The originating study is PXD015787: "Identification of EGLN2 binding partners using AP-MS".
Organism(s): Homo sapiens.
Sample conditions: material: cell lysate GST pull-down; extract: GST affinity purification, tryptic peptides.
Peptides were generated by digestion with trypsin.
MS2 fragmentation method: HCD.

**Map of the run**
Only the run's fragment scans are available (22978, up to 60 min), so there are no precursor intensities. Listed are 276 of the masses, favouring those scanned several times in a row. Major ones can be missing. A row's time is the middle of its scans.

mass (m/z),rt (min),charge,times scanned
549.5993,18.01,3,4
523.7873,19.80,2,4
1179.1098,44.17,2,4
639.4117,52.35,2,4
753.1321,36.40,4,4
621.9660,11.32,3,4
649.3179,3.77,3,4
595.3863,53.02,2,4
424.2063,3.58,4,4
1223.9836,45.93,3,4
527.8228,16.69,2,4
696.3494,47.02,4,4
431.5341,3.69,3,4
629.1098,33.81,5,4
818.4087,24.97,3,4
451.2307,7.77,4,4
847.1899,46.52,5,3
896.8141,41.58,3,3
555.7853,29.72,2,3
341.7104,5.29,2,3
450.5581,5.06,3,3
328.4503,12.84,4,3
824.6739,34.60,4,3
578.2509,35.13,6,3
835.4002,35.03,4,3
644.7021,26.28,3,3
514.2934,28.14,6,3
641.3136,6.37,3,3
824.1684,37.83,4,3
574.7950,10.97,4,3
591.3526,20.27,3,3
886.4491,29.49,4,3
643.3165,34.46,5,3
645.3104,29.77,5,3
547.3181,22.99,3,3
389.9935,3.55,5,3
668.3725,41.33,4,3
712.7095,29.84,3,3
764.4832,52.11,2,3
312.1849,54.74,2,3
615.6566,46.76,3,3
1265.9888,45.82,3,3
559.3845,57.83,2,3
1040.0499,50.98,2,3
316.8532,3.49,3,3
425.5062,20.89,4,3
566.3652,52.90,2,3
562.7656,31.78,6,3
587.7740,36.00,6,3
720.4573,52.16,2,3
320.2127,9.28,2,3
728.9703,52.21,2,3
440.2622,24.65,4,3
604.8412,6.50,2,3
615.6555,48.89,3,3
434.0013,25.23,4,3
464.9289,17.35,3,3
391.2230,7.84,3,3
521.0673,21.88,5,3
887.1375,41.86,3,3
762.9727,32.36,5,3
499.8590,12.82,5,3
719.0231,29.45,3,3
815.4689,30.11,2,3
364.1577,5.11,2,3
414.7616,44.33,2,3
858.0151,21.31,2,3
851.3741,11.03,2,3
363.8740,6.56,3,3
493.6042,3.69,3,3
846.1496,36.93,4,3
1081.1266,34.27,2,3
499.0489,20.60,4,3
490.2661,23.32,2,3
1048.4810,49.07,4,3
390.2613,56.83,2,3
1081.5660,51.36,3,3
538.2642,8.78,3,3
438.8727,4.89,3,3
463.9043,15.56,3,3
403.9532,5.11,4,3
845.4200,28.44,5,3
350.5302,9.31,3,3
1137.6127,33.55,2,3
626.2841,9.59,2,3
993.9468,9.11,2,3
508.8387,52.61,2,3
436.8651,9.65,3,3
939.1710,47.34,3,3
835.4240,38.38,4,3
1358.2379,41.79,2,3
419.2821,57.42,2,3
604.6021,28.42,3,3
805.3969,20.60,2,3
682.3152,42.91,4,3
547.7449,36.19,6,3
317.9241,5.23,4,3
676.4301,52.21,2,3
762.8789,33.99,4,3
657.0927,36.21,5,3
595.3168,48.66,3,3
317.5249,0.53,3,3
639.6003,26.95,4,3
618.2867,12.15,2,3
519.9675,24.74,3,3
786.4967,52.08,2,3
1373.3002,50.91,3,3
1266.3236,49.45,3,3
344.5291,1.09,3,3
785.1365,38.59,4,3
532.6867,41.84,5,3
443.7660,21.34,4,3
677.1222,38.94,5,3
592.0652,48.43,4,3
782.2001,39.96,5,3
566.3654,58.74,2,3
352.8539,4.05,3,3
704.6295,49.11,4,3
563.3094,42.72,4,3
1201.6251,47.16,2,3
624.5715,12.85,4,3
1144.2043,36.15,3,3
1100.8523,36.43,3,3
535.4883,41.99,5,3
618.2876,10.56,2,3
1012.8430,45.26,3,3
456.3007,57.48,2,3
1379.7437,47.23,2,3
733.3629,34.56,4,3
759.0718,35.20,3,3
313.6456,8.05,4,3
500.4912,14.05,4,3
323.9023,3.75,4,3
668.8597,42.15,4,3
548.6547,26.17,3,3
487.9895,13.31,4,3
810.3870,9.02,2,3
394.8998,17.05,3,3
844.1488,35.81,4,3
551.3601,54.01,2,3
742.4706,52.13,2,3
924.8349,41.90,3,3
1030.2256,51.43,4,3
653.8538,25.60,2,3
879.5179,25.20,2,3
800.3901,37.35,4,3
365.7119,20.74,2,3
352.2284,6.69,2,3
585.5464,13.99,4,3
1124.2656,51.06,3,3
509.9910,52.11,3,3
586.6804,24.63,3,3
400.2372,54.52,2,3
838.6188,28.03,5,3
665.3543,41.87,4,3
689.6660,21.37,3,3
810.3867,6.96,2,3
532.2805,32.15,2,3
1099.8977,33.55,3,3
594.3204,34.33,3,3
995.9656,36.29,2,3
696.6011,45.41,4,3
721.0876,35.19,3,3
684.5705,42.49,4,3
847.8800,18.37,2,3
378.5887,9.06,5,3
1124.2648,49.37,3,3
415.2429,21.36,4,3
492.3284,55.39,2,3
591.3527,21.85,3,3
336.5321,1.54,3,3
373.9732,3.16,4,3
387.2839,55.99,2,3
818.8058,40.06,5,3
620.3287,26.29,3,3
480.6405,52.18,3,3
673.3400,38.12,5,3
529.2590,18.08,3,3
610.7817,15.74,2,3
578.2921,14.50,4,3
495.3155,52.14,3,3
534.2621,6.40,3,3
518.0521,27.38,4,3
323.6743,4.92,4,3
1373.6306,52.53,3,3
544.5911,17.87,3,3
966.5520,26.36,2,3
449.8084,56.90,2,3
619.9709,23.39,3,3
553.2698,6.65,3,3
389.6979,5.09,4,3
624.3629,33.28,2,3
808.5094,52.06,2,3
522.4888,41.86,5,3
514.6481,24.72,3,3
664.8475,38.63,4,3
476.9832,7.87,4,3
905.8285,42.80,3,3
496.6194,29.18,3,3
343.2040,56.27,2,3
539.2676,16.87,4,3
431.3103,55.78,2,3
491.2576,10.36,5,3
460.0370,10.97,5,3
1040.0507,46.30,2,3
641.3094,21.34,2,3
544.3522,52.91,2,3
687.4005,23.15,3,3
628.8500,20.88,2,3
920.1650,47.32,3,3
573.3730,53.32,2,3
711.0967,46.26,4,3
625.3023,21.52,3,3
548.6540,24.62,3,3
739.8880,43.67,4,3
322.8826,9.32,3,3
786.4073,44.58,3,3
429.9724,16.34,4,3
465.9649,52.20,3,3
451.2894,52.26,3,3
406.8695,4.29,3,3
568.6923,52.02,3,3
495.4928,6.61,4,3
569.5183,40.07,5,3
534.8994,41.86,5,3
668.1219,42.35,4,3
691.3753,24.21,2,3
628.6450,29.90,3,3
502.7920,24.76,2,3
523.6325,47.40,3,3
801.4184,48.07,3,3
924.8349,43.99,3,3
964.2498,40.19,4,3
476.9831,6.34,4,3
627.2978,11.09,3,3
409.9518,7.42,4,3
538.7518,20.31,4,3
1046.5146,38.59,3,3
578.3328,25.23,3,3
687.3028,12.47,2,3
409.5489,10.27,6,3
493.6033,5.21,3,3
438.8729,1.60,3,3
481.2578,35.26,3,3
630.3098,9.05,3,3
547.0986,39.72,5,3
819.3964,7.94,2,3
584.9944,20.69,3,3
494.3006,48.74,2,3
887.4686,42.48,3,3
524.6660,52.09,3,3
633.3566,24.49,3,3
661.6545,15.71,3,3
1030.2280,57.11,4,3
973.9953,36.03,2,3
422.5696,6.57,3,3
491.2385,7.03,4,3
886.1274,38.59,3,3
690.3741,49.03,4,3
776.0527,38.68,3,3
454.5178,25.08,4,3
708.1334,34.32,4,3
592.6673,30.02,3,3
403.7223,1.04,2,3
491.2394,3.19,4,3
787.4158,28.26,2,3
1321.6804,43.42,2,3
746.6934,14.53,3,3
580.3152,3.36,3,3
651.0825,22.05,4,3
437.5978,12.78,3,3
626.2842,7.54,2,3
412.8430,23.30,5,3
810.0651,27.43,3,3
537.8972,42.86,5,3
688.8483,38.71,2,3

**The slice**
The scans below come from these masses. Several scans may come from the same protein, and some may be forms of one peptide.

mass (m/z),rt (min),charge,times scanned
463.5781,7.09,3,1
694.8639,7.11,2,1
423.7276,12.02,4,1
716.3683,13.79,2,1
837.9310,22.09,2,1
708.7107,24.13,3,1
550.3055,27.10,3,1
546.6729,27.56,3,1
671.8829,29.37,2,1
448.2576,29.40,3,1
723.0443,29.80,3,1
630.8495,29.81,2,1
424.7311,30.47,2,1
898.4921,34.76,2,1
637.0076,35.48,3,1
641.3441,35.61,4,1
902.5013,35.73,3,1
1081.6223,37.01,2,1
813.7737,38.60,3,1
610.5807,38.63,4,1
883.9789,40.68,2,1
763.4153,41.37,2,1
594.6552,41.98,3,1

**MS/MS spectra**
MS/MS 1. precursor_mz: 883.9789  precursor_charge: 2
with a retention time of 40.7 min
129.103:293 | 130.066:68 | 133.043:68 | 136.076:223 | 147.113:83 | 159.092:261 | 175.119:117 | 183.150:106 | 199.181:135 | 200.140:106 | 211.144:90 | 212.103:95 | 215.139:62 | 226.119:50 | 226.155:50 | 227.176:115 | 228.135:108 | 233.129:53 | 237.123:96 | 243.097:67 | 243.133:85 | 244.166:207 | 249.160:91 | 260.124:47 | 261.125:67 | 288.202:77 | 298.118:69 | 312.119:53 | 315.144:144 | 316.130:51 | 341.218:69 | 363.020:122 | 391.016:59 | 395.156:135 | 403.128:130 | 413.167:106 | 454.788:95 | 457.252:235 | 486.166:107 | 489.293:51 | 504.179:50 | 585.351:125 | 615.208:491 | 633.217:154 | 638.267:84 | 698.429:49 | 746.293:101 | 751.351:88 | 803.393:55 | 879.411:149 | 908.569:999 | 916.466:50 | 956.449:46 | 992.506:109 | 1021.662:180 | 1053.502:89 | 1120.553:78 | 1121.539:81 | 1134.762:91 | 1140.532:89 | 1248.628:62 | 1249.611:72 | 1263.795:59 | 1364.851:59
Annotation: immonium C(cam) = 133.043 | y1 = 175.119 | internal-LP-CO = 183.150 | internal-LL-CO = 199.181 | internal-LP = 211.144 | internal-EL-CO = 215.139 | internal-PQ = 226.119 | internal-KP = 226.155 | internal-LL = 227.176 | b2 = 243.097 | internal-EL = 243.133 | b3 = 403.128 | y8(2+) = 454.788 | y4 = 457.252 | b4-H2O = 486.166 | b4 = 504.179 | y5 = 585.351 | b5-H2O = 615.208 | b5 = 633.217 | y6 = 698.429 | b6 = 746.293 | y8 = 908.569 | b8 = 956.449 | y9 = 1021.662 | y11 = 1263.795 | y12 = 1364.851
First choice: (fo)-DVC(cam)TELLPLIKPQGR (0.90)
Source protein: Carbonyl reductase [NADPH] 1 (CBR1, P16152)

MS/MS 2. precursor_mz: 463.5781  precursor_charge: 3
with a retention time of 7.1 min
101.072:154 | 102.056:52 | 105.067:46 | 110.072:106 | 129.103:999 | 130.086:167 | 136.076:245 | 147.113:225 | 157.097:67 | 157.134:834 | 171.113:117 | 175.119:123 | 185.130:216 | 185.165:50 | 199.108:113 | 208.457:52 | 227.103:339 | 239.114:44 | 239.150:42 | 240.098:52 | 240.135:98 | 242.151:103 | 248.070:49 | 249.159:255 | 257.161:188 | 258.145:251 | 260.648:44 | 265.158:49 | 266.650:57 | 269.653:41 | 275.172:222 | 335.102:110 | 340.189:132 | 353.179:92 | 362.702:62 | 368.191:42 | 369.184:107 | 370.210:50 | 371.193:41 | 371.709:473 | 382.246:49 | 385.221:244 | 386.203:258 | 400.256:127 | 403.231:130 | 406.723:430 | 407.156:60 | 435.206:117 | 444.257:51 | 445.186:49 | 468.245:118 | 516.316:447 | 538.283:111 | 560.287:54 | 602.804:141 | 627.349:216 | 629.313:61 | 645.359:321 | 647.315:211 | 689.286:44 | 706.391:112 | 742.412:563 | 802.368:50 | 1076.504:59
Annotation: immonium Q = 101.072 | immonium E = 102.056 | y1-H2O = 129.103 | y1-NH3 = 130.086 | y1 = 147.113 | a2 = 157.134 | b2 = 185.130 | internal-PE-CO = 199.108 | internal-PE = 227.103 | internal-LQ = 242.151 | internal-SC(cam) = 248.070 | y2-H2O = 257.161 | y2-NH3 = 258.145 | y2 = 275.172 | internal-SC(cam)S = 335.102 | internal-PEL = 340.189 | y6-H2O(2+) = 362.702 | internal-LQQ = 370.210 | internal-ELQ = 371.193 | y6(2+) = 371.709 | b4-H2O = 382.246 | y3-H2O = 385.221 | y3-NH3 = 386.203 | b4 = 400.256 | y3 = 403.231 | internal-PELQ = 468.245 | y4 = 516.316 | b5 = 560.287 | y10(2+) = 602.804 | y5-H2O = 627.349 | b6-H2O = 629.313 | y5 = 645.359 | b6 = 647.315 | y6 = 742.412 | y9 = 1076.504
First choice: ALKSC(cam)SPELQQK (0.99)
Source protein: Carbonyl reductase [NADPH] 1 (CBR1, P16152)

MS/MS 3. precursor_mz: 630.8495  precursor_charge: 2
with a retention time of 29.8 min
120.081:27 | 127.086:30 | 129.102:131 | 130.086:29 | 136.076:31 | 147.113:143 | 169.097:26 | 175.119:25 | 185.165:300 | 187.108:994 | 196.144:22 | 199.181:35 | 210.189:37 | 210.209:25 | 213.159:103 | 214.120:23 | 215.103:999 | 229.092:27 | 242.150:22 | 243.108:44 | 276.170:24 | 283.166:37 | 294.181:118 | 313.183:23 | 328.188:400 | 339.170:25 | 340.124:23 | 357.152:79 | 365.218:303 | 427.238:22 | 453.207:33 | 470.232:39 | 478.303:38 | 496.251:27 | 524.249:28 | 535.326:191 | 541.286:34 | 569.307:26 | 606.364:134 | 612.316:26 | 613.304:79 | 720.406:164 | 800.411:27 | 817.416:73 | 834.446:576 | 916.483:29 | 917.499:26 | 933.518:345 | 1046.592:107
Annotation: immonium F = 120.081 | y1-H2O = 129.102 | y1-NH3 = 130.086 | y1 = 147.113 | internal-VL-CO = 185.165 | a2 = 187.108 | internal-VL = 213.159 | internal-VN = 214.120 | b2 = 215.103 | internal-NN = 229.092 | internal-AGI = 242.150 | internal-NAG = 243.108 | y2-H2O = 276.170 | y2 = 294.181 | b3 = 328.188 | internal-NNAG = 357.152 | y3 = 365.218 | y4 = 478.303 | y5 = 535.326 | y6 = 606.364 | y7 = 720.406 | y8-NH3 = 817.416 | y8 = 834.446 | y9-NH3 = 916.483 | y9 = 933.518 | y10 = 1046.592
First choice: DVLVNNAGIAFK (0.99)
Source protein: Carbonyl reductase [NADPH] 1 (CBR1, P16152)

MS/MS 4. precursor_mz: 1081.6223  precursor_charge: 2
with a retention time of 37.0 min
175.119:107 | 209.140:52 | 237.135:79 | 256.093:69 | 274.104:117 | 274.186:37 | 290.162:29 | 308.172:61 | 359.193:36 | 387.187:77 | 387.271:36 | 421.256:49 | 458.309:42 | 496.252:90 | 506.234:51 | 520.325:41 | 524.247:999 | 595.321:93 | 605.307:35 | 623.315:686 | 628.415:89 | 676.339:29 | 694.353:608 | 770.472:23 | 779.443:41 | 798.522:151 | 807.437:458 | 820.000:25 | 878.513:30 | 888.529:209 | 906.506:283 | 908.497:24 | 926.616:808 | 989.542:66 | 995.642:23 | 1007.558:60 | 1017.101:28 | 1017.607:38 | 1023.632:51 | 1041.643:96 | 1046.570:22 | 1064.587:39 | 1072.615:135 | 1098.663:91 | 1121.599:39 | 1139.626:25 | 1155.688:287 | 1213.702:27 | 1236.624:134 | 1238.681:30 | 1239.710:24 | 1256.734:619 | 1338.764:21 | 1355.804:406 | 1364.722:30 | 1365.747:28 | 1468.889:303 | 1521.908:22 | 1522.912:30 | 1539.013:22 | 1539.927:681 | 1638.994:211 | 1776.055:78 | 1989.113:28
Annotation: -
First choice: no reliable match

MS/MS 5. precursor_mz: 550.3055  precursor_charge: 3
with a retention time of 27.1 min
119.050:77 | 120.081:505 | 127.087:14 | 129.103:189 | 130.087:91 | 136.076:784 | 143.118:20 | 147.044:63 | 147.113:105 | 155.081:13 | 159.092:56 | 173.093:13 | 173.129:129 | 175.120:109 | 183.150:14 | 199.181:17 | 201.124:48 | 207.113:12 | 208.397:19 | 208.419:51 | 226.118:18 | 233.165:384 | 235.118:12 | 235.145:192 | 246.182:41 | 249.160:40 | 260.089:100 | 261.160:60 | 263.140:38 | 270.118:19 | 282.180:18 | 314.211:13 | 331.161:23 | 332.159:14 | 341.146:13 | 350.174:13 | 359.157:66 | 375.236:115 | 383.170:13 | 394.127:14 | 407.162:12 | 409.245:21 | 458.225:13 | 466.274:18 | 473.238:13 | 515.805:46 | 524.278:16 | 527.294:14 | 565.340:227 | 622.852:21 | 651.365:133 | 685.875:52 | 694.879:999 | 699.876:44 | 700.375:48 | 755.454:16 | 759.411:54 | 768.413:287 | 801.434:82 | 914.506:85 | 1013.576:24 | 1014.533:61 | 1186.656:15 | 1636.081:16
Annotation: immonium F = 120.081 | internal-TA-H2O = 155.081 | internal-TA = 173.093 | internal-VT-CO = 173.129 | y1 = 175.120 | internal-VT = 201.124 | a2 = 233.165 | internal-SGD = 260.089 | b2 = 261.160 | internal-VLT = 314.211 | internal-SGDV = 359.157 | y3 = 375.236 | y8(2+) = 466.274 | y4-NH3 = 473.238 | y9(2+) = 515.805 | y10(2+) = 565.340 | y11(2+) = 622.852 | y12(2+) = 651.365 | y13-H2O(2+) = 685.875 | y13(2+) = 694.879 | b7-H2O = 700.375 | y14-H2O(2+) = 759.411 | y14(2+) = 768.413 | b9-H2O = 914.506 | y9-NH3 = 1013.576
First choice: LFSGDVVLTARDVTR (0.99)
Source protein: Carbonyl reductase [NADPH] 1 (CBR1, P16152)

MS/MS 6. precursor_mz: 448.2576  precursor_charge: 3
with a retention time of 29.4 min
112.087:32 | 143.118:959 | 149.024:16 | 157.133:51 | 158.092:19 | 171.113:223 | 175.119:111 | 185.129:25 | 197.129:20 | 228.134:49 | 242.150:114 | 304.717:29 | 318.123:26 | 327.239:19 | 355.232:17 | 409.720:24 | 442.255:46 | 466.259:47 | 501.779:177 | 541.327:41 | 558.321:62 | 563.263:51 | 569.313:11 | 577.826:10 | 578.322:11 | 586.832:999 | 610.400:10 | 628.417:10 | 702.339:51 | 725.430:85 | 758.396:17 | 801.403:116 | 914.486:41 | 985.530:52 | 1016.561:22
Annotation: immonium R-NH3 = 112.087 | a2 = 143.118 | internal-LA-CO = 157.133 | y1-NH3 = 158.092 | b2 = 171.113 | y1 = 175.119 | internal-LA = 185.129 | b3 = 228.134 | internal-GLA = 242.150 | y2-NH3 = 318.123 | internal-IGLA = 355.232 | y6(2+) = 409.720 | prec-H2O(3+) = 442.255 | y7(2+) = 466.259 | y8(2+) = 501.779 | y9(2+) = 558.321 | y4 = 563.263 | y10-H2O(2+) = 577.826 | y10-NH3(2+) = 578.322 | y10(2+) = 586.832 | y5-NH3 = 702.339 | y6-NH3 = 801.403 | y7-NH3 = 914.486 | y8-NH3 = 985.530
First choice: GIGLAIVRDLC(cam)R (0.99)
Source protein: Carbonyl reductase [NADPH] 1 (CBR1, P16152)

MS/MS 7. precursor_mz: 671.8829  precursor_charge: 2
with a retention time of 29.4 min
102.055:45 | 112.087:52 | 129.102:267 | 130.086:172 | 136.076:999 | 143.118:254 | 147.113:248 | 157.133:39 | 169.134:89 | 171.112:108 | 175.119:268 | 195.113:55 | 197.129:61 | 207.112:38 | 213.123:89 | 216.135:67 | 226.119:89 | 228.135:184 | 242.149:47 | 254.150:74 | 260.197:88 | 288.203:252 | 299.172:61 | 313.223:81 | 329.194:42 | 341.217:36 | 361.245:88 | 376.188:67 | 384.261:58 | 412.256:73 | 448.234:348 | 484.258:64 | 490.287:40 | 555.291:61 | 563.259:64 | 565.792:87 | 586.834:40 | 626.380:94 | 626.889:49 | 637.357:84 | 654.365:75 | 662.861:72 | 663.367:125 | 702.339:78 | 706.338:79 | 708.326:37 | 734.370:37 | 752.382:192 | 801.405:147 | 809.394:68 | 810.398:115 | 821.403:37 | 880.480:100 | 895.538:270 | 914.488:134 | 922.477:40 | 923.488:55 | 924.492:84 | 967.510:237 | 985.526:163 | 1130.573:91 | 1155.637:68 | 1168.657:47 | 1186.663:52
The same neutral mass as scan 6, in a different charge state and at about the same time. Shared peaks include that scan's b2, b3, y1, y4 and y10(2+).
Annotation: immonium R-NH3 = 112.087 | a2 = 143.118 | b2 = 171.112 | y1 = 175.119 | b3 = 228.135 | internal-GLA = 242.149 | a4 = 313.223 | b4 = 341.217 | a5 = 384.261 | b5 = 412.256 | y3 = 448.234 | y4 = 563.259 | y10(2+) = 586.834 | prec-NH3(2+) = 663.367 | y5-NH3 = 702.339 | y6-NH3 = 801.405 | b9 = 895.538 | y7-NH3 = 914.488 | y8-NH3 = 985.526 | y10-NH3 = 1155.637 | b11 = 1168.657
First choice: GIGLAIVRDLC(cam)R (0.99)
Source protein: Carbonyl reductase [NADPH] 1 (CBR1, P16152)

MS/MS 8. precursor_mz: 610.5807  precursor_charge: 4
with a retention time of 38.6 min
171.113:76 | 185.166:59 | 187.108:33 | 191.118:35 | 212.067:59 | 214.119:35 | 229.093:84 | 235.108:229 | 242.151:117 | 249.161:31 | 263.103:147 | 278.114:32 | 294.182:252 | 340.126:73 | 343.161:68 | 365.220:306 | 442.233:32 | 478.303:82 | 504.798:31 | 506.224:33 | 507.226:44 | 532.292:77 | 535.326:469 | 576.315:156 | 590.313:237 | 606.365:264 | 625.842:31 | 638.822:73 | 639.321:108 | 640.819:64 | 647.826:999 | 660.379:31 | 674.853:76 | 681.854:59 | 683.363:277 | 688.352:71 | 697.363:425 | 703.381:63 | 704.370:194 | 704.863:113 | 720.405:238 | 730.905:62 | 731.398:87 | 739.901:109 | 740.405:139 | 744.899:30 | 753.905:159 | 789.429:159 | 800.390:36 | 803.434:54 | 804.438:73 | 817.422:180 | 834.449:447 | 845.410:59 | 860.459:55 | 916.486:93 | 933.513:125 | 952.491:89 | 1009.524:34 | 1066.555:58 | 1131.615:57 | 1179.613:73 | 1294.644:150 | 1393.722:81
Against scan 3, the neutral mass is about 1178.61 Da heavier. Recurring here: scan 3's y2, y3, y4, y5, y6, y7, y8 and y9. Shifted by that mass: that scan's b2 to 1393.722 (b12 here).
Annotation: internal-GL = 171.113 | internal-VN = 214.119 | internal-NN = 229.093 | a2 = 235.108 | internal-AGI = 242.151 | b2 = 263.103 | internal-YGG = 278.114 | y2 = 294.182 | internal-GGLD = 343.161 | y3 = 365.220 | y4 = 478.303 | b4 = 532.292 | y5 = 535.326 | b10(2+) = 590.313 | y6 = 606.365 | b11-H2O(2+) = 638.822 | b11-NH3(2+) = 639.321 | b11(2+) = 647.826 | b5 = 660.379 | b12-H2O(2+) = 688.352 | b12(2+) = 697.363 | y7-NH3 = 703.381 | y7 = 720.405 | b13-H2O(2+) = 744.899 | b13(2+) = 753.905 | b6 = 789.429 | b14(2+) = 803.434 | y8-NH3 = 817.422 | y8 = 834.449 | b15(2+) = 860.459 | y9-NH3 = 916.486 | y9 = 933.513 | b7 = 952.491 | b8 = 1009.524 | b10 = 1179.613 | b11 = 1294.644 | b12 = 1393.722
First choice: DFLRKEYGGLDVLVNNAGIAFK (0.99)
Source protein: Carbonyl reductase [NADPH] 1 (CBR1, P16152)

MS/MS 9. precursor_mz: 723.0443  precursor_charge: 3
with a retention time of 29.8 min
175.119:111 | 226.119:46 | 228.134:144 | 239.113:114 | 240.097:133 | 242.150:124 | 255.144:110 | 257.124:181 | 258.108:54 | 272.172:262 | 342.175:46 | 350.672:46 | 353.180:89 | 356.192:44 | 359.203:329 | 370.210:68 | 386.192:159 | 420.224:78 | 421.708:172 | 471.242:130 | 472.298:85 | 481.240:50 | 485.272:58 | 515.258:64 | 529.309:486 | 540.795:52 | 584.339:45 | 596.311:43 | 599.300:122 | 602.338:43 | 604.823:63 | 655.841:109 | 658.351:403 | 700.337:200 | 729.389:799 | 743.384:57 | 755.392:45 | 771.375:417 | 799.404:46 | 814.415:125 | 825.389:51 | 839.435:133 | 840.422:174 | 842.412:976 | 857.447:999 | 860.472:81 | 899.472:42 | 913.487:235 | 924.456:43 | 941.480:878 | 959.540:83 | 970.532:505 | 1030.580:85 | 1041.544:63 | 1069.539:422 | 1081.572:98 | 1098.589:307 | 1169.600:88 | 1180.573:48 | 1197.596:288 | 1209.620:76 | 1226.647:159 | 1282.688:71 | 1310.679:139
Annotation: y1 = 175.119 | y4-NH3(2+) = 228.134 | b2-H2O = 240.097 | internal-QL = 242.150 | y2-NH3 = 255.144 | internal-QQ = 257.124 | b2 = 258.108 | y2 = 272.172 | y3-NH3 = 342.175 | b6(2+) = 350.672 | y7-H2O(2+) = 356.192 | y3 = 359.203 | internal-QQL = 370.210 | b7(2+) = 386.192 | y8-H2O(2+) = 420.224 | b8(2+) = 421.708 | b9(2+) = 471.242 | b4 = 515.258 | y5 = 529.309 | y10-H2O(2+) = 540.795 | b11(2+) = 599.300 | y11-H2O(2+) = 604.823 | b12(2+) = 655.841 | y6 = 658.351 | b6 = 700.337 | y7 = 729.389 | a7 = 743.384 | b14(2+) = 755.392 | b7 = 771.375 | a8 = 814.415 | b8-NH3 = 825.389 | y8-H2O = 839.435 | y8-NH3 = 840.422 | b8 = 842.412 | y8 = 857.447 | a9 = 913.487 | b9-NH3 = 924.456 | b9 = 941.480 | y9 = 970.532 | a10 = 1041.544 | b10 = 1069.539 | y10-NH3 = 1081.572 | y10 = 1098.589 | a11 = 1169.600 | b11-NH3 = 1180.573 | b11 = 1197.596 | y11-NH3 = 1209.620 | y11 = 1226.647 | a12 = 1282.688 | b12 = 1310.679
First choice: (carb)-DVTRGQAAVQQLQAEGLSPR (0.75)
Source protein: Carbonyl reductase [NADPH] 1 (CBR1, P16152), if the peptide is right

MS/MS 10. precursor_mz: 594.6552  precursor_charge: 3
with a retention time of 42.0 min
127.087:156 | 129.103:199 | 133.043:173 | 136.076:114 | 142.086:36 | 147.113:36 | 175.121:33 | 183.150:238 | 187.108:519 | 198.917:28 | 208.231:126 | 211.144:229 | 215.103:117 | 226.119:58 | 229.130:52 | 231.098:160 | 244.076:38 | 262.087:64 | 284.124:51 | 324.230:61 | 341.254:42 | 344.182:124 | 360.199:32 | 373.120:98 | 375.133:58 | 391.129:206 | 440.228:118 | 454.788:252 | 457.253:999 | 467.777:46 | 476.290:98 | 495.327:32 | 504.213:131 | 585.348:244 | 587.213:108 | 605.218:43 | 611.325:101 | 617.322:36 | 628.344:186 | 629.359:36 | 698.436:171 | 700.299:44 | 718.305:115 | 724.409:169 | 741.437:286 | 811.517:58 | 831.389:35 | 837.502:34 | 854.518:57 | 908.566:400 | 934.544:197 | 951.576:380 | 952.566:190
Annotation: immonium C(cam) = 133.043 | y1 = 175.121 | internal-LP-CO = 183.150 | a2 = 187.108 | internal-LP = 211.144 | b2 = 215.103 | internal-PQ = 226.119 | y4(2+) = 229.130 | internal-TE = 231.098 | internal-C(cam)T-H2O = 244.076 | internal-C(cam)T = 262.087 | internal-LLP = 324.230 | internal-TEL = 344.182 | y3 = 360.199 | internal-C(cam)TE-H2O = 373.120 | b3 = 375.133 | internal-C(cam)TE = 391.129 | y4-NH3 = 440.228 | y4 = 457.253 | y8-NH3(2+) = 467.777 | y8(2+) = 476.290 | internal-PLIK(carb) = 495.327 | internal-C(cam)TEL = 504.213 | b5-H2O = 587.213 | b5 = 605.218 | y5-NH3 = 611.325 | y5 = 628.344 | b6-H2O = 700.299 | b6 = 718.305 | y6-NH3 = 724.409 | y6 = 741.437 | b7 = 831.389 | y7-NH3 = 837.502 | y7 = 854.518 | y8-NH3 = 934.544 | y8 = 951.576
First choice: DVC(cam)TELLPLIK(carb)PQGR (0.90)
Source protein: Carbonyl reductase [NADPH] 1 (CBR1, P16152)

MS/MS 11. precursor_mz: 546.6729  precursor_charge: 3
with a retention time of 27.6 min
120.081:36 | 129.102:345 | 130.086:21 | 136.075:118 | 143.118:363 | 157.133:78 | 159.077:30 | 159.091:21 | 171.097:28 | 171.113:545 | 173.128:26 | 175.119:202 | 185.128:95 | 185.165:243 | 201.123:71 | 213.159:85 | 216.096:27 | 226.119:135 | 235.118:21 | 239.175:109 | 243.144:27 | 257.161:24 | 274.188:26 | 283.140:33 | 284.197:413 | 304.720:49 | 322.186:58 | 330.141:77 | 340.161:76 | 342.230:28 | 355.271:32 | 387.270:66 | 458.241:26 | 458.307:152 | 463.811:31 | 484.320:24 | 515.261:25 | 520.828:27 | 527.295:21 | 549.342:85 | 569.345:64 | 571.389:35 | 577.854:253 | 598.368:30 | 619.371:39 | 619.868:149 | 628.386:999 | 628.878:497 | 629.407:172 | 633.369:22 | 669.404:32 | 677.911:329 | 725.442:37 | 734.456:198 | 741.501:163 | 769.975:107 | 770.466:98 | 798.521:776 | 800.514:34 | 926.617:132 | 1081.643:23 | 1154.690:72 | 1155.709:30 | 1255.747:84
Annotation: a2 = 143.118 | internal-AL-CO = 157.133 | internal-TG = 159.077 | b2 = 171.113 | internal-VT-CO = 173.128 | y1 = 175.119 | internal-AL = 185.128 | internal-LV-CO = 185.165 | internal-VT = 201.123 | internal-LV = 213.159 | internal-TGG = 216.096 | internal-NK = 243.144 | y2-NH3 = 257.161 | y2 = 274.188 | b3 = 284.197 | internal-TGGN = 330.141 | y3 = 387.270 | y4 = 458.307 | y9(2+) = 463.811 | b5 = 484.320 | y10(2+) = 520.828 | y11(2+) = 549.342 | y12-NH3(2+) = 569.345 | y5 = 571.389 | y12(2+) = 577.854 | y13-H2O(2+) = 619.371 | y13-NH3(2+) = 619.868 | y13(2+) = 628.386 | y14-NH3(2+) = 669.404 | y14(2+) = 677.911 | y15-H2O(2+) = 725.442 | y15(2+) = 734.456 | y7 = 741.501 | y16(2+) = 769.975 | y8 = 798.521 | y9 = 926.617 | y12 = 1154.690 | y13 = 1255.747
First choice: VALVTGGNKGIGLAIVR (0.99)
Source protein: Carbonyl reductase [NADPH] 1 (CBR1, P16152)

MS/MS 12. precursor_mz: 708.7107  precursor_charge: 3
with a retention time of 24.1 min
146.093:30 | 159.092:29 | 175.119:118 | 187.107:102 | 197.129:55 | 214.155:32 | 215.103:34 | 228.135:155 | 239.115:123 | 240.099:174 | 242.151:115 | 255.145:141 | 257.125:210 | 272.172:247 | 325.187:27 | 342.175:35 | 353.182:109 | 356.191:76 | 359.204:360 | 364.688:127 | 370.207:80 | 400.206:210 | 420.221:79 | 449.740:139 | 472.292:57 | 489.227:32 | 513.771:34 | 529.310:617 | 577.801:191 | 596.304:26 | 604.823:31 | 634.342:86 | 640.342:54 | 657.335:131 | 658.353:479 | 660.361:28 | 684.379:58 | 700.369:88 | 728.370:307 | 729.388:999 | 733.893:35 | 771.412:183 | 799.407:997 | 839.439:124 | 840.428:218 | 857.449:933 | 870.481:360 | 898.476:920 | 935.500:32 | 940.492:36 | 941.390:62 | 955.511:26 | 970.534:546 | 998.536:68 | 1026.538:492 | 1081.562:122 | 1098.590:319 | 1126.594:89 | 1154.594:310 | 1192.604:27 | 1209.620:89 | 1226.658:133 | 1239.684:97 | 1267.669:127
Annotation: y1 = 175.119 | a2 = 187.107 | internal-QL-CO = 214.155 | b2 = 215.103 | y4-NH3(2+) = 228.135 | internal-QL = 242.151 | y2-NH3 = 255.145 | internal-QQ = 257.125 | y2 = 272.172 | y3-NH3 = 342.175 | y7-H2O(2+) = 356.191 | y3 = 359.204 | b7(2+) = 364.688 | internal-QQL = 370.207 | b8(2+) = 400.206 | y8-H2O(2+) = 420.221 | b9(2+) = 449.740 | y4 = 472.292 | b10(2+) = 513.771 | y5 = 529.310 | b11(2+) = 577.801 | y11-H2O(2+) = 604.823 | b12(2+) = 634.342 | y6-H2O = 640.342 | b6 = 657.335 | y6 = 658.353 | b7 = 728.370 | y7 = 729.388 | b14(2+) = 733.893 | a8 = 771.412 | b8 = 799.407 | y8-H2O = 839.439 | y8-NH3 = 840.428 | y8 = 857.449 | a9 = 870.481 | b9 = 898.476 | y18(2+) = 955.511 | y9 = 970.534 | a10 = 998.536 | b10 = 1026.538 | y10-NH3 = 1081.562 | y10 = 1098.590 | a11 = 1126.594 | b11 = 1154.594 | y11-NH3 = 1209.620 | y11 = 1226.658 | a12 = 1239.684 | b12 = 1267.669
First choice: DVTRGQAAVQQLQAEGLSPR (0.99)
Source protein: Carbonyl reductase [NADPH] 1 (CBR1, P16152)

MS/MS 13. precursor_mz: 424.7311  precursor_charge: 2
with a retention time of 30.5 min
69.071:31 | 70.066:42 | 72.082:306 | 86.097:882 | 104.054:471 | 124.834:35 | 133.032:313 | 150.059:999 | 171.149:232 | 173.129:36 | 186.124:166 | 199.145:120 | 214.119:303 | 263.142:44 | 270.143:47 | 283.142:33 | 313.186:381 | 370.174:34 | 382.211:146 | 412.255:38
Annotation: immonium V = 72.082 | immonium L/I = 86.097 | immonium M = 104.054 | y1 = 150.059 | a2 = 171.149 | internal-VN-CO = 186.124 | b2 = 199.145 | internal-VN = 214.119 | y2 = 263.142 | b3 = 313.186 | b4 = 412.255
First choice: VVNVSSIM (0.98)
Source protein: Carbonyl reductase [NADPH] 1 (CBR1, P16152)

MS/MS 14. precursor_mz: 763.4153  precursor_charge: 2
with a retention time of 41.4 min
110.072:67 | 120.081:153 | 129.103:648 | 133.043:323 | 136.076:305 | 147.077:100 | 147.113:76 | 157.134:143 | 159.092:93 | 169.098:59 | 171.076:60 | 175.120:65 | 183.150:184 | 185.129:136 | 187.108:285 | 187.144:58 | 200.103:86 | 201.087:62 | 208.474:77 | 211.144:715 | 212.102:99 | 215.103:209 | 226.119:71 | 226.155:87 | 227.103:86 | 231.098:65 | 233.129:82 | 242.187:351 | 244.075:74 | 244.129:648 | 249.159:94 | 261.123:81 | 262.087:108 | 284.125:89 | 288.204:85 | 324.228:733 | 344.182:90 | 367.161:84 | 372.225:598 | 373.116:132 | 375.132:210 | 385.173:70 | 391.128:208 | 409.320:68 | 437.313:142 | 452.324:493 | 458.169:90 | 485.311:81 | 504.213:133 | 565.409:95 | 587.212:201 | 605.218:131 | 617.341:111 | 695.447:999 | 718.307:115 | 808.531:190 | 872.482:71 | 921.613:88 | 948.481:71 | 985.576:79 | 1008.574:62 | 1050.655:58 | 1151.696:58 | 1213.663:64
Against scan 10, the neutral mass is about 256.13 Da lighter. The peaks in common include that scan's b2, b3, b5 and b6. Shifted by that mass: that scan's y5 to 372.225 (y3 here), y6 to 485.311 (y4 here), y8 to 695.447 (y6 here).
Annotation: immonium C(cam) = 133.043 | y1 = 147.077 | a2 = 187.108 | b2 = 215.103 | y2-H2O = 226.119 | y2-NH3 = 227.103 | y2 = 244.129 | internal-LLP = 324.228 | internal-TEL = 344.182 | y3 = 372.225 | internal-C(cam)TE-H2O = 373.116 | b3 = 375.132 | internal-C(cam)TE = 391.128 | internal-LLPL = 437.313 | internal-PLIK = 452.324 | b4-H2O = 458.169 | y4 = 485.311 | internal-C(cam)TEL = 504.213 | b5-H2O = 587.212 | b5 = 605.218 | y6 = 695.447 | b6 = 718.307 | y7 = 808.531 | y8 = 921.613 | y9 = 1050.655 | y10 = 1151.696
First choice: DVC(cam)TELLPLIKPQ (0.99)
Source protein: Carbonyl reductase [NADPH] 1 (CBR1, P16152)

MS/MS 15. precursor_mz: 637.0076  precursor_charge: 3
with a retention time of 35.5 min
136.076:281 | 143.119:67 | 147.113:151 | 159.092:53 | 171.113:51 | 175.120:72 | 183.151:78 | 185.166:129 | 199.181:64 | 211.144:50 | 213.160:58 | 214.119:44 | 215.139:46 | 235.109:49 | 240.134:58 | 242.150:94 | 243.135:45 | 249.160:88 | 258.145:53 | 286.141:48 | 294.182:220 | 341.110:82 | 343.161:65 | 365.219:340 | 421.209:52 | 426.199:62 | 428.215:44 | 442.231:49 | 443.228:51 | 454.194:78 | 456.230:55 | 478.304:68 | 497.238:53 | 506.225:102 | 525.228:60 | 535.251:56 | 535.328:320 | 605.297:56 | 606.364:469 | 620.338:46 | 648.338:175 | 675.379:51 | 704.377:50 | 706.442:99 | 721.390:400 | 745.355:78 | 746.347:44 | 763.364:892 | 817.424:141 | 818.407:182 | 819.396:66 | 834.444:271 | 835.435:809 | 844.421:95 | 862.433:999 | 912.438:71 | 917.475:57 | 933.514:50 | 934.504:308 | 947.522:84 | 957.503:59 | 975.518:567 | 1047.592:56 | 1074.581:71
Compared with scan 8, this peptide measures about 530.29 Da lighter. Shared peaks include that scan's y2, y3, y4, y5 and y6.
Annotation: immonium Y = 136.076 | internal-GL-CO = 143.119 | y1 = 147.113 | internal-GL = 171.113 | internal-VL-CO = 185.166 | internal-VL = 213.160 | internal-VN = 214.119 | b2-H2O = 240.134 | internal-AGI = 242.150 | b2 = 258.145 | internal-GLD = 286.141 | y2 = 294.182 | internal-GGLD = 343.161 | y3 = 365.219 | b3 = 421.209 | internal-LVNN(deam) = 442.231 | y4 = 478.304 | b5 = 535.251 | y5 = 535.328 | y6 = 606.364 | a6 = 620.338 | b6 = 648.338 | y7 = 721.390 | b7-H2O = 745.355 | b7 = 763.364 | y8-NH3 = 818.407 | a8 = 834.444 | y8 = 835.435 | b8-H2O = 844.421 | b8 = 862.433 | y9-NH3 = 917.475 | y9 = 934.504 | a9 = 947.522 | b9-H2O = 957.503 | b9 = 975.518 | y10 = 1047.592 | b10 = 1074.581
First choice: KEYGGLDVLVNN(deam)AGIAFK (0.99)
Source protein: Carbonyl reductase [NADPH] 1 (CBR1, P16152)

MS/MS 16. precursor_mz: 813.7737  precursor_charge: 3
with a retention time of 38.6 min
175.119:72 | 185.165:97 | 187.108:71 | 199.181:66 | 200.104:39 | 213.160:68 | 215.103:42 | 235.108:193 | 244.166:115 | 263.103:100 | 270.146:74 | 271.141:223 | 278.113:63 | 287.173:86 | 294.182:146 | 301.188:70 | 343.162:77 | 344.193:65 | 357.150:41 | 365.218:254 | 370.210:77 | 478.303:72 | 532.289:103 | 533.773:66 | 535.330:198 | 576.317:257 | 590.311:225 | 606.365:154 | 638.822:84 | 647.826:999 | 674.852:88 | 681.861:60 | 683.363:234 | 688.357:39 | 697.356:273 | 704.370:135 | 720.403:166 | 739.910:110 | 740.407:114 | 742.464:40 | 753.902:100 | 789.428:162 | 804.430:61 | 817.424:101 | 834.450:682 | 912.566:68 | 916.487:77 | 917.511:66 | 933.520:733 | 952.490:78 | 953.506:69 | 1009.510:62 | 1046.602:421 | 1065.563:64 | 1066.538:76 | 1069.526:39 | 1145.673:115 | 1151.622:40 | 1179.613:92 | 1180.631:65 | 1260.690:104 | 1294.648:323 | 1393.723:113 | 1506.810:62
Same neutral mass as scan 8, in a different charge state and at about the same time. Recurring here: scan 8's y2, y3, y4, y5, y6, y7, y8 and y9.
Annotation: internal-VL-CO = 185.165 | internal-DV-CO = 187.108 | internal-VL = 213.160 | internal-DV = 215.103 | a2 = 235.108 | b2 = 263.103 | internal-YGG = 278.113 | y2 = 294.182 | internal-GGLD = 343.162 | internal-NNAG = 357.150 | y3 = 365.218 | y4 = 478.303 | b4 = 532.289 | b9(2+) = 533.773 | y5 = 535.330 | b10(2+) = 590.311 | y6 = 606.365 | b11-H2O(2+) = 638.822 | b11(2+) = 647.826 | b12-H2O(2+) = 688.357 | b12(2+) = 697.356 | y7 = 720.403 | b13(2+) = 753.902 | b6 = 789.428 | y8-NH3 = 817.424 | y8 = 834.450 | y9-NH3 = 916.487 | y9 = 933.520 | b7 = 952.490 | b8 = 1009.510 | y10 = 1046.602 | b9 = 1066.538 | y11 = 1145.673 | a10 = 1151.622 | b10 = 1179.613 | y12 = 1260.690 | b11 = 1294.648 | b12 = 1393.723 | b13 = 1506.810
First choice: DFLRKEYGGLDVLVNNAGIAFK (0.99)
Source protein: Carbonyl reductase [NADPH] 1 (CBR1, P16152)

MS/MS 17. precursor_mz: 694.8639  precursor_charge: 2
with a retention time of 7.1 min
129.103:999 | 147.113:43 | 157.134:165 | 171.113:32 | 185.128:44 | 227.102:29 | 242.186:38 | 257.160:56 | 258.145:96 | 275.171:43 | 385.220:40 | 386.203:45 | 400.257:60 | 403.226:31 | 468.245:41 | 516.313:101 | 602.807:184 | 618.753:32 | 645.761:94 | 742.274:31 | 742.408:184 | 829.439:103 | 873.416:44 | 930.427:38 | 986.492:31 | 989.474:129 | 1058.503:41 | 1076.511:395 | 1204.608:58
Same neutral mass as scan 2, at another charge and at about the same time. Recurring here: scan 2's b4, y1, y2, y3, y4, y6, y9 and y10(2+).
Annotation: y1-H2O = 129.103 | y1 = 147.113 | a2 = 157.134 | b2 = 185.128 | internal-PE = 227.102 | internal-LK = 242.186 | y2-H2O = 257.160 | y2-NH3 = 258.145 | y2 = 275.171 | y3-H2O = 385.220 | y3-NH3 = 386.203 | b4 = 400.257 | y3 = 403.226 | internal-PELQ = 468.245 | y4 = 516.313 | y10(2+) = 602.807 | y6 = 742.408 | y7 = 829.439 | b8 = 873.416 | b9 = 986.492 | y8 = 989.474 | y9-H2O = 1058.503 | y9 = 1076.511 | y10 = 1204.608
First choice: ALKSC(cam)SPELQQK (0.99)
Source protein: Carbonyl reductase [NADPH] 1 (CBR1, P16152)

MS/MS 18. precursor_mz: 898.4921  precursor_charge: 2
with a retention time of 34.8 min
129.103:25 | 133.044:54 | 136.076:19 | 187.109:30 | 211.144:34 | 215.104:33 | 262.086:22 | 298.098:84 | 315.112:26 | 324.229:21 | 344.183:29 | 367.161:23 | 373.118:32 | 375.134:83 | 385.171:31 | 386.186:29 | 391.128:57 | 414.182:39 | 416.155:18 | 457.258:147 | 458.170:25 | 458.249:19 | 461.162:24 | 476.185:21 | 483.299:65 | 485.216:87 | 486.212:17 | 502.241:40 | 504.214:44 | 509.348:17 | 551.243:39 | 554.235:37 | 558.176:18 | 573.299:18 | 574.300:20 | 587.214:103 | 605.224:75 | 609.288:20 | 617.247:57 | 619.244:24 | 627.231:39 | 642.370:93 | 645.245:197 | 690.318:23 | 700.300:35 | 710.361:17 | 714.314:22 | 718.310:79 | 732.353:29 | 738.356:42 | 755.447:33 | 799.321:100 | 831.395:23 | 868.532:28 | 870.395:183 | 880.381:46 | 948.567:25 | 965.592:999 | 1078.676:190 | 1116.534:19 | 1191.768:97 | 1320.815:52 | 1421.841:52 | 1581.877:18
Compared with scan 10, this peptide measures about 14.03 Da heavier. Recurring here: scan 10's b2, b3, b5, b6, b7 and y4. Shifted by that mass, divided by the ion's charge: that scan's y5 to 642.370, y6 to 755.447, y7 to 868.532, y8 to 965.592, y8(2+) to 483.299.
Annotation: immonium C(cam) = 133.044 | a2 = 187.109 | internal-LP = 211.144 | b2 = 215.104 | internal-C(cam)T = 262.086 | internal-LLP = 324.229 | internal-TEL = 344.183 | internal-C(cam)TE-H2O = 373.118 | b3 = 375.134 | internal-C(cam)TE = 391.128 | y4 = 457.258 | b4-H2O = 458.170 | b4 = 476.185 | y8(2+) = 483.299 | internal-C(cam)TEL = 504.214 | internal-PLIK(cam) = 509.348 | b5-H2O = 587.214 | b5 = 605.224 | y5 = 642.370 | a6 = 690.318 | b6-H2O = 700.300 | b6 = 718.310 | y6 = 755.447 | b7 = 831.395 | y7 = 868.532 | y8-NH3 = 948.567 | y8 = 965.592 | y9 = 1078.676 | y10 = 1191.768 | y11 = 1320.815 | y12 = 1421.841 | y13 = 1581.877
First choice: DVC(cam)TELLPLIK(cam)PQGR (0.90)
Source protein: Carbonyl reductase [NADPH] 1 (CBR1, P16152)

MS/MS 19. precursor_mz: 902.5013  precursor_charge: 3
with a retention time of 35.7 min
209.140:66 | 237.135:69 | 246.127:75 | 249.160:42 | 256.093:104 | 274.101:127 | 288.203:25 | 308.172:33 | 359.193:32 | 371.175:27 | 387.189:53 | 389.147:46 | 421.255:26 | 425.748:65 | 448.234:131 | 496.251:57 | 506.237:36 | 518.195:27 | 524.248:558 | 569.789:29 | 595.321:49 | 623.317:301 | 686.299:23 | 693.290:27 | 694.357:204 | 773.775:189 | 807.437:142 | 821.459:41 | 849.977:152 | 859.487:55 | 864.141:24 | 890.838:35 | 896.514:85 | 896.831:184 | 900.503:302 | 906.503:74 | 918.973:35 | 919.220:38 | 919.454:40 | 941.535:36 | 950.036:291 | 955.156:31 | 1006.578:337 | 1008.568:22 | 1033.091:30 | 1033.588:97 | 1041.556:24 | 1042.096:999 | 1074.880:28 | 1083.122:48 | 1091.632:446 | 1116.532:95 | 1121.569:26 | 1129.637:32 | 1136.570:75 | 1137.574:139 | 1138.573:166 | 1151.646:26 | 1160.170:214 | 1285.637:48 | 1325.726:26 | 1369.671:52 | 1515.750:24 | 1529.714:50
Annotation: internal-HV-CO = 209.140 | internal-HV = 237.135 | b3-H2O = 256.093 | b3 = 274.101 | internal-GIH = 308.172 | a4 = 359.193 | b4 = 387.189 | internal-DLC(cam) = 389.147 | internal-IHVA = 421.255 | y3 = 448.234 | a5 = 496.251 | b5-H2O = 506.237 | b5 = 524.248 | a6 = 595.321 | b6 = 623.317 | b7 = 694.357 | b8 = 807.437 | y15(2+) = 821.459 | y16(2+) = 849.977 | y25(3+) = 859.487 | prec-NH3(3+) = 896.831 | y17(2+) = 900.503 | b9 = 906.503 | y18(2+) = 950.036 | y19(2+) = 1006.578 | y20-H2O(2+) = 1033.091 | y20-NH3(2+) = 1033.588 | y20(2+) = 1042.096 | y21-NH3(2+) = 1083.122 | y21(2+) = 1091.632 | b23(2+) = 1129.637 | y22-NH3(2+) = 1151.646 | y22(2+) = 1160.170
First choice: (ac)-SSGIHVALVTGGNKGIGLAIVRDLC(cam)R (0.90)
Source protein: Carbonyl reductase [NADPH] 1 (CBR1, P16152)

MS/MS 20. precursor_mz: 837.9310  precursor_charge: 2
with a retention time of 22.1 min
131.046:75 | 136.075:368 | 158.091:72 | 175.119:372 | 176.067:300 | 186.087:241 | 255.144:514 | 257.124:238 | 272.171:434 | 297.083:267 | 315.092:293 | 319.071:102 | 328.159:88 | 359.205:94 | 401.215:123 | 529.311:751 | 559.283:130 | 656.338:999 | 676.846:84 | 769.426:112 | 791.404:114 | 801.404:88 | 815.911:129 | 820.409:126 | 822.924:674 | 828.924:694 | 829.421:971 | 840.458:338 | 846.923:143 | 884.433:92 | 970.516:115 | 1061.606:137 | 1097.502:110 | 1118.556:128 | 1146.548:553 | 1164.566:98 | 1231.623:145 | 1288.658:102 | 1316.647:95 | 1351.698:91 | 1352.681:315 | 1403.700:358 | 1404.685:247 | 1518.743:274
Annotation: a2 = 158.091 | y1 = 175.119 | b2 = 186.087 | y2-NH3 = 255.144 | b3 = 257.124 | y2 = 272.171 | b4 = 328.159 | y3 = 359.205 | y5 = 529.311 | prec-H2O(2+) = 828.924 | prec-NH3(2+) = 829.421 | a11 = 1118.556 | b11 = 1146.548 | y11-NH3 = 1231.623 | a13 = 1288.658 | b13 = 1316.647 | b14 = 1403.700
First choice: GQAAVQQLQAEGLSPR + a sodium ion in place of a proton (+21.982 Da) (site open) (0.30)
Source protein: Carbonyl reductase [NADPH] 1 (CBR1, P16152) (or a close relative), if the peptide is right

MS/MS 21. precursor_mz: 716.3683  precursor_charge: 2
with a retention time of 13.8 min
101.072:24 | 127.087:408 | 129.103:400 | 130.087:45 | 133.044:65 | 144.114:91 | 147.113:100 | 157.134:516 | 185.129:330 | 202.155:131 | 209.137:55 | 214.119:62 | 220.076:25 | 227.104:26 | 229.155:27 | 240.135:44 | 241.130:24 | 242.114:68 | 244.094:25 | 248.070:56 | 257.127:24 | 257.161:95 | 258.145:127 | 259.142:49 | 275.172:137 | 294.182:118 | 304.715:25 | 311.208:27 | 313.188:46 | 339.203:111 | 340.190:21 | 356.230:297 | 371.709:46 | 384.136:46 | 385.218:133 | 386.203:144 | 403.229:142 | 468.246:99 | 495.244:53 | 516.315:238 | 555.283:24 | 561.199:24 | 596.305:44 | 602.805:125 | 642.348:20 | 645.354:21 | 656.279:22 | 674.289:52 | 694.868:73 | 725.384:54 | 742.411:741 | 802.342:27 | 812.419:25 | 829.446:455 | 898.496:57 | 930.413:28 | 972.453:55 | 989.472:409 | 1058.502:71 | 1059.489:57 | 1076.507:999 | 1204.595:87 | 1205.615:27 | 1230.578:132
Compared with scan 17, the neutral mass is about 43.01 Da heavier. Shared peaks include that scan's y1, y2, y3, y4, y6, y7, y8 and y9.
Annotation: immonium Q = 101.072 | y1-H2O = 129.103 | y1-NH3 = 130.087 | immonium C(cam) = 133.044 | y1 = 147.113 | a2 = 157.134 | b2 = 185.129 | internal-SC(cam)-CO = 220.076 | internal-PE = 227.104 | internal-K(carb)S-H2O = 241.130 | internal-SC(cam) = 248.070 | internal-QQ = 257.127 | y2-H2O = 257.161 | y2-NH3 = 258.145 | internal-K(carb)S = 259.142 | y2 = 275.172 | b3-NH3 = 339.203 | b3 = 356.230 | y6(2+) = 371.709 | y3-H2O = 385.218 | y3-NH3 = 386.203 | y3 = 403.229 | internal-PELQ = 468.246 | y8(2+) = 495.244 | y4 = 516.315 | internal-PELQQ = 596.305 | y5 = 645.354 | y6-NH3 = 725.384 | y6 = 742.411 | y7-NH3 = 812.419 | y7 = 829.446 | y8-NH3 = 972.453 | y8 = 989.472 | y9-H2O = 1058.502 | y9-NH3 = 1059.489 | y9 = 1076.507 | y10-NH3 = 1230.578
First choice: ALK(carb)SC(cam)SPELQQK (0.75); or (carb)-ALKSC(cam)SPELQQK (0.15)
The peaks do not settle the modification site.
Source protein: Carbonyl reductase [NADPH] 1 (CBR1, P16152)

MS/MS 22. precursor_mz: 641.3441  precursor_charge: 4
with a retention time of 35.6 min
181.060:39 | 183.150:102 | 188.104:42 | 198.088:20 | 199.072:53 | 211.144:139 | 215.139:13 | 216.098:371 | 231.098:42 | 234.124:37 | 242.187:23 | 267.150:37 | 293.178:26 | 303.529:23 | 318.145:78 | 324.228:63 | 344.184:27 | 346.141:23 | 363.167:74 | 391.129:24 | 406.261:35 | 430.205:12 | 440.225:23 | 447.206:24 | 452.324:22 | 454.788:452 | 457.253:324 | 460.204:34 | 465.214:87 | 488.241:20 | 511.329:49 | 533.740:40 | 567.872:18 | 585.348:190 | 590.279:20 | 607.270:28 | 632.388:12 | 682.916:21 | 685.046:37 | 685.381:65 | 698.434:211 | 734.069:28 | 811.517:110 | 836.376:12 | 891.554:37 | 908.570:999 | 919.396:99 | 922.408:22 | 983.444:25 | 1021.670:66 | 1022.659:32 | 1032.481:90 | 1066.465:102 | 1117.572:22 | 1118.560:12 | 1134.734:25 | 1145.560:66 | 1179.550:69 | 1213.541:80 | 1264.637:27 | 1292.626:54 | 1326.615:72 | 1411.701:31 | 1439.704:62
Compared with scan 1, the neutral mass is about 795.40 Da heavier. Shared peaks include that scan's y4, y5, y6, y8 and y8(2+).
Annotation: internal-LP-CO = 183.150 | a2 = 188.104 | b2-H2O = 198.088 | b2-NH3 = 199.072 | internal-LP = 211.144 | b2 = 216.098 | internal-TE = 231.098 | internal-IK = 242.187 | y5(2+) = 293.178 | y8(3+) = 303.529 | internal-LLP = 324.228 | internal-TEL = 344.184 | b3-NH3 = 346.141 | b3 = 363.167 | internal-C(cam)TE = 391.129 | y7(2+) = 406.261 | internal-GTRD = 430.205 | y4-NH3 = 440.225 | internal-PLIK = 452.324 | y8(2+) = 454.788 | y4 = 457.253 | y9(2+) = 511.329 | y10(2+) = 567.872 | y5 = 585.348 | y11(2+) = 632.388 | y12(2+) = 682.916 | y18(3+) = 685.046 | y18(3+) iso1 = 685.381 | y6 = 698.434 | y19(3+) = 734.069 | y7 = 811.517 | y8 = 908.570 | b8-NH3 = 922.408 | y10 = 1134.734
First choice: TNFFGTRDVC(cam)TELLPLIKPQGR (0.99)
Source protein: Carbonyl reductase [NADPH] 1 (CBR1, P16152)

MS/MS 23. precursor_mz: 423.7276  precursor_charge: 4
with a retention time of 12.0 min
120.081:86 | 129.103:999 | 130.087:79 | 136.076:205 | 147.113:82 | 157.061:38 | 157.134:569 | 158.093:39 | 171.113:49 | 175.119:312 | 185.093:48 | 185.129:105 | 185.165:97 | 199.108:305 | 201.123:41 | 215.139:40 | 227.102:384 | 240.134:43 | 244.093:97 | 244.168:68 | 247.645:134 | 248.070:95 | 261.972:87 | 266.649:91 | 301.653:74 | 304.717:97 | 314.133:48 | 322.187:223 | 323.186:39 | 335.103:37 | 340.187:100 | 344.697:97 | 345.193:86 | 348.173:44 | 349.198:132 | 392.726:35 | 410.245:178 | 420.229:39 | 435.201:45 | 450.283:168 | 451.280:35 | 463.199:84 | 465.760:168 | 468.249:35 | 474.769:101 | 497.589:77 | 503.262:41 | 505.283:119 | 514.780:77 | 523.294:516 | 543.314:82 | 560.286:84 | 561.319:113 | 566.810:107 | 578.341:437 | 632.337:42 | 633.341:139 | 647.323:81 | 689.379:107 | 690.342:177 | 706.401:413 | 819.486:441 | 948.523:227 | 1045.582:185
Against scan 17, the neutral mass is about 303.17 Da heavier. The peaks in common include that scan's b2. Moved by the same mass: scan 17's y1 to 450.283 (y3 here), y2 to 578.341 (y4 here), y3 to 706.401 (y5 here), y4 to 819.486 (y6 here), y6 to 1045.582 (y8 here).
Annotation: immonium F = 120.081 | a2 = 157.134 | y1-NH3 = 158.093 | y1 = 175.119 | internal-SP = 185.093 | b2 = 185.129 | internal-PE-CO = 199.108 | internal-PE = 227.102 | internal-SC(cam) = 248.070 | internal-SPE = 314.133 | y2 = 322.187 | internal-SC(cam)S = 335.103 | internal-PEL = 340.187 | y5-NH3(2+) = 345.193 | y8(3+) = 349.198 | y6(2+) = 410.245 | y3 = 450.283 | internal-KSC(cam)S = 463.199 | y7-H2O(2+) = 465.760 | internal-PELQ = 468.249 | y7(2+) = 474.769 | y12(3+) = 503.262 | y8-NH3(2+) = 514.780 | y8(2+) = 523.294 | b5 = 560.286 | y4-NH3 = 561.319 | y9(2+) = 566.810 | y4 = 578.341 | b6 = 647.323 | y5-NH3 = 689.379 | y11(2+) = 690.342 | y5 = 706.401 | y6 = 819.486 | y7 = 948.523 | y8 = 1045.582
First choice: ALKSC(cam)SPELQQKFR (0.99)
Source protein: Carbonyl reductase [NADPH] 1 (CBR1, P16152)

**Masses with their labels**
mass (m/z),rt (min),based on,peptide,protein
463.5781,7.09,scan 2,ALKSC(cam)SPELQQK,CBR1
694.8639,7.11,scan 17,ALKSC(cam)SPELQQK,CBR1
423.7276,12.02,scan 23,ALKSC(cam)SPELQQKFR,CBR1
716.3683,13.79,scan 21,ALK(carb)SC(cam)SPELQQK (site uncertain),CBR1
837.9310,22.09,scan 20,"GQAAVQQLQAEGLSPR, carrying a sodium ion in place of a proton (+21.982 Da) at an undetermined site (only a guess)","CBR1 (or a close relative), if the peptide is right"
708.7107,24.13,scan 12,DVTRGQAAVQQLQAEGLSPR,CBR1
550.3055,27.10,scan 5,LFSGDVVLTARDVTR,CBR1
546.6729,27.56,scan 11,VALVTGGNKGIGLAIVR,CBR1
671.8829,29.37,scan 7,GIGLAIVRDLC(cam)R,CBR1
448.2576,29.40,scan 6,GIGLAIVRDLC(cam)R,CBR1
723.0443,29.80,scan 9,(carb)-DVTRGQAAVQQLQAEGLSPR (uncertain),"CBR1, if the peptide is right"
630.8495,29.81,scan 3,DVLVNNAGIAFK,CBR1
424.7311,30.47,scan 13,VVNVSSIM,CBR1
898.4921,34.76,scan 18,DVC(cam)TELLPLIK(cam)PQGR,CBR1
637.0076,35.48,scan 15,KEYGGLDVLVNN(deam)AGIAFK,CBR1
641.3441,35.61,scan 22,TNFFGTRDVC(cam)TELLPLIKPQGR,CBR1
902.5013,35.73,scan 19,(ac)-SSGIHVALVTGGNKGIGLAIVRDLC(cam)R,CBR1
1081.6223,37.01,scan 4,unlabelled,-
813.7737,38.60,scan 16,DFLRKEYGGLDVLVNNAGIAFK,CBR1
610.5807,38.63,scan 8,DFLRKEYGGLDVLVNNAGIAFK,CBR1
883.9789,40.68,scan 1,(fo)-DVC(cam)TELLPLIKPQGR,CBR1
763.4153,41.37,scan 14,DVC(cam)TELLPLIKPQ,CBR1
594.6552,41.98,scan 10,DVC(cam)TELLPLIK(carb)PQGR,CBR1

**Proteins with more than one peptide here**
- Scans 1, 2, 3, 5, 6, 7, 8, 10, 11, 12, 13, 14, 15, 16, 17, 18, 19, 21, 22 and 23: 14 peptides of Carbonyl reductase [NADPH] 1 (CBR1, P16152). These scans cover residues 2-58, 75-96, 113-142 and 146-159 of its 277 residues. Scans 9 and 20 may belong here too.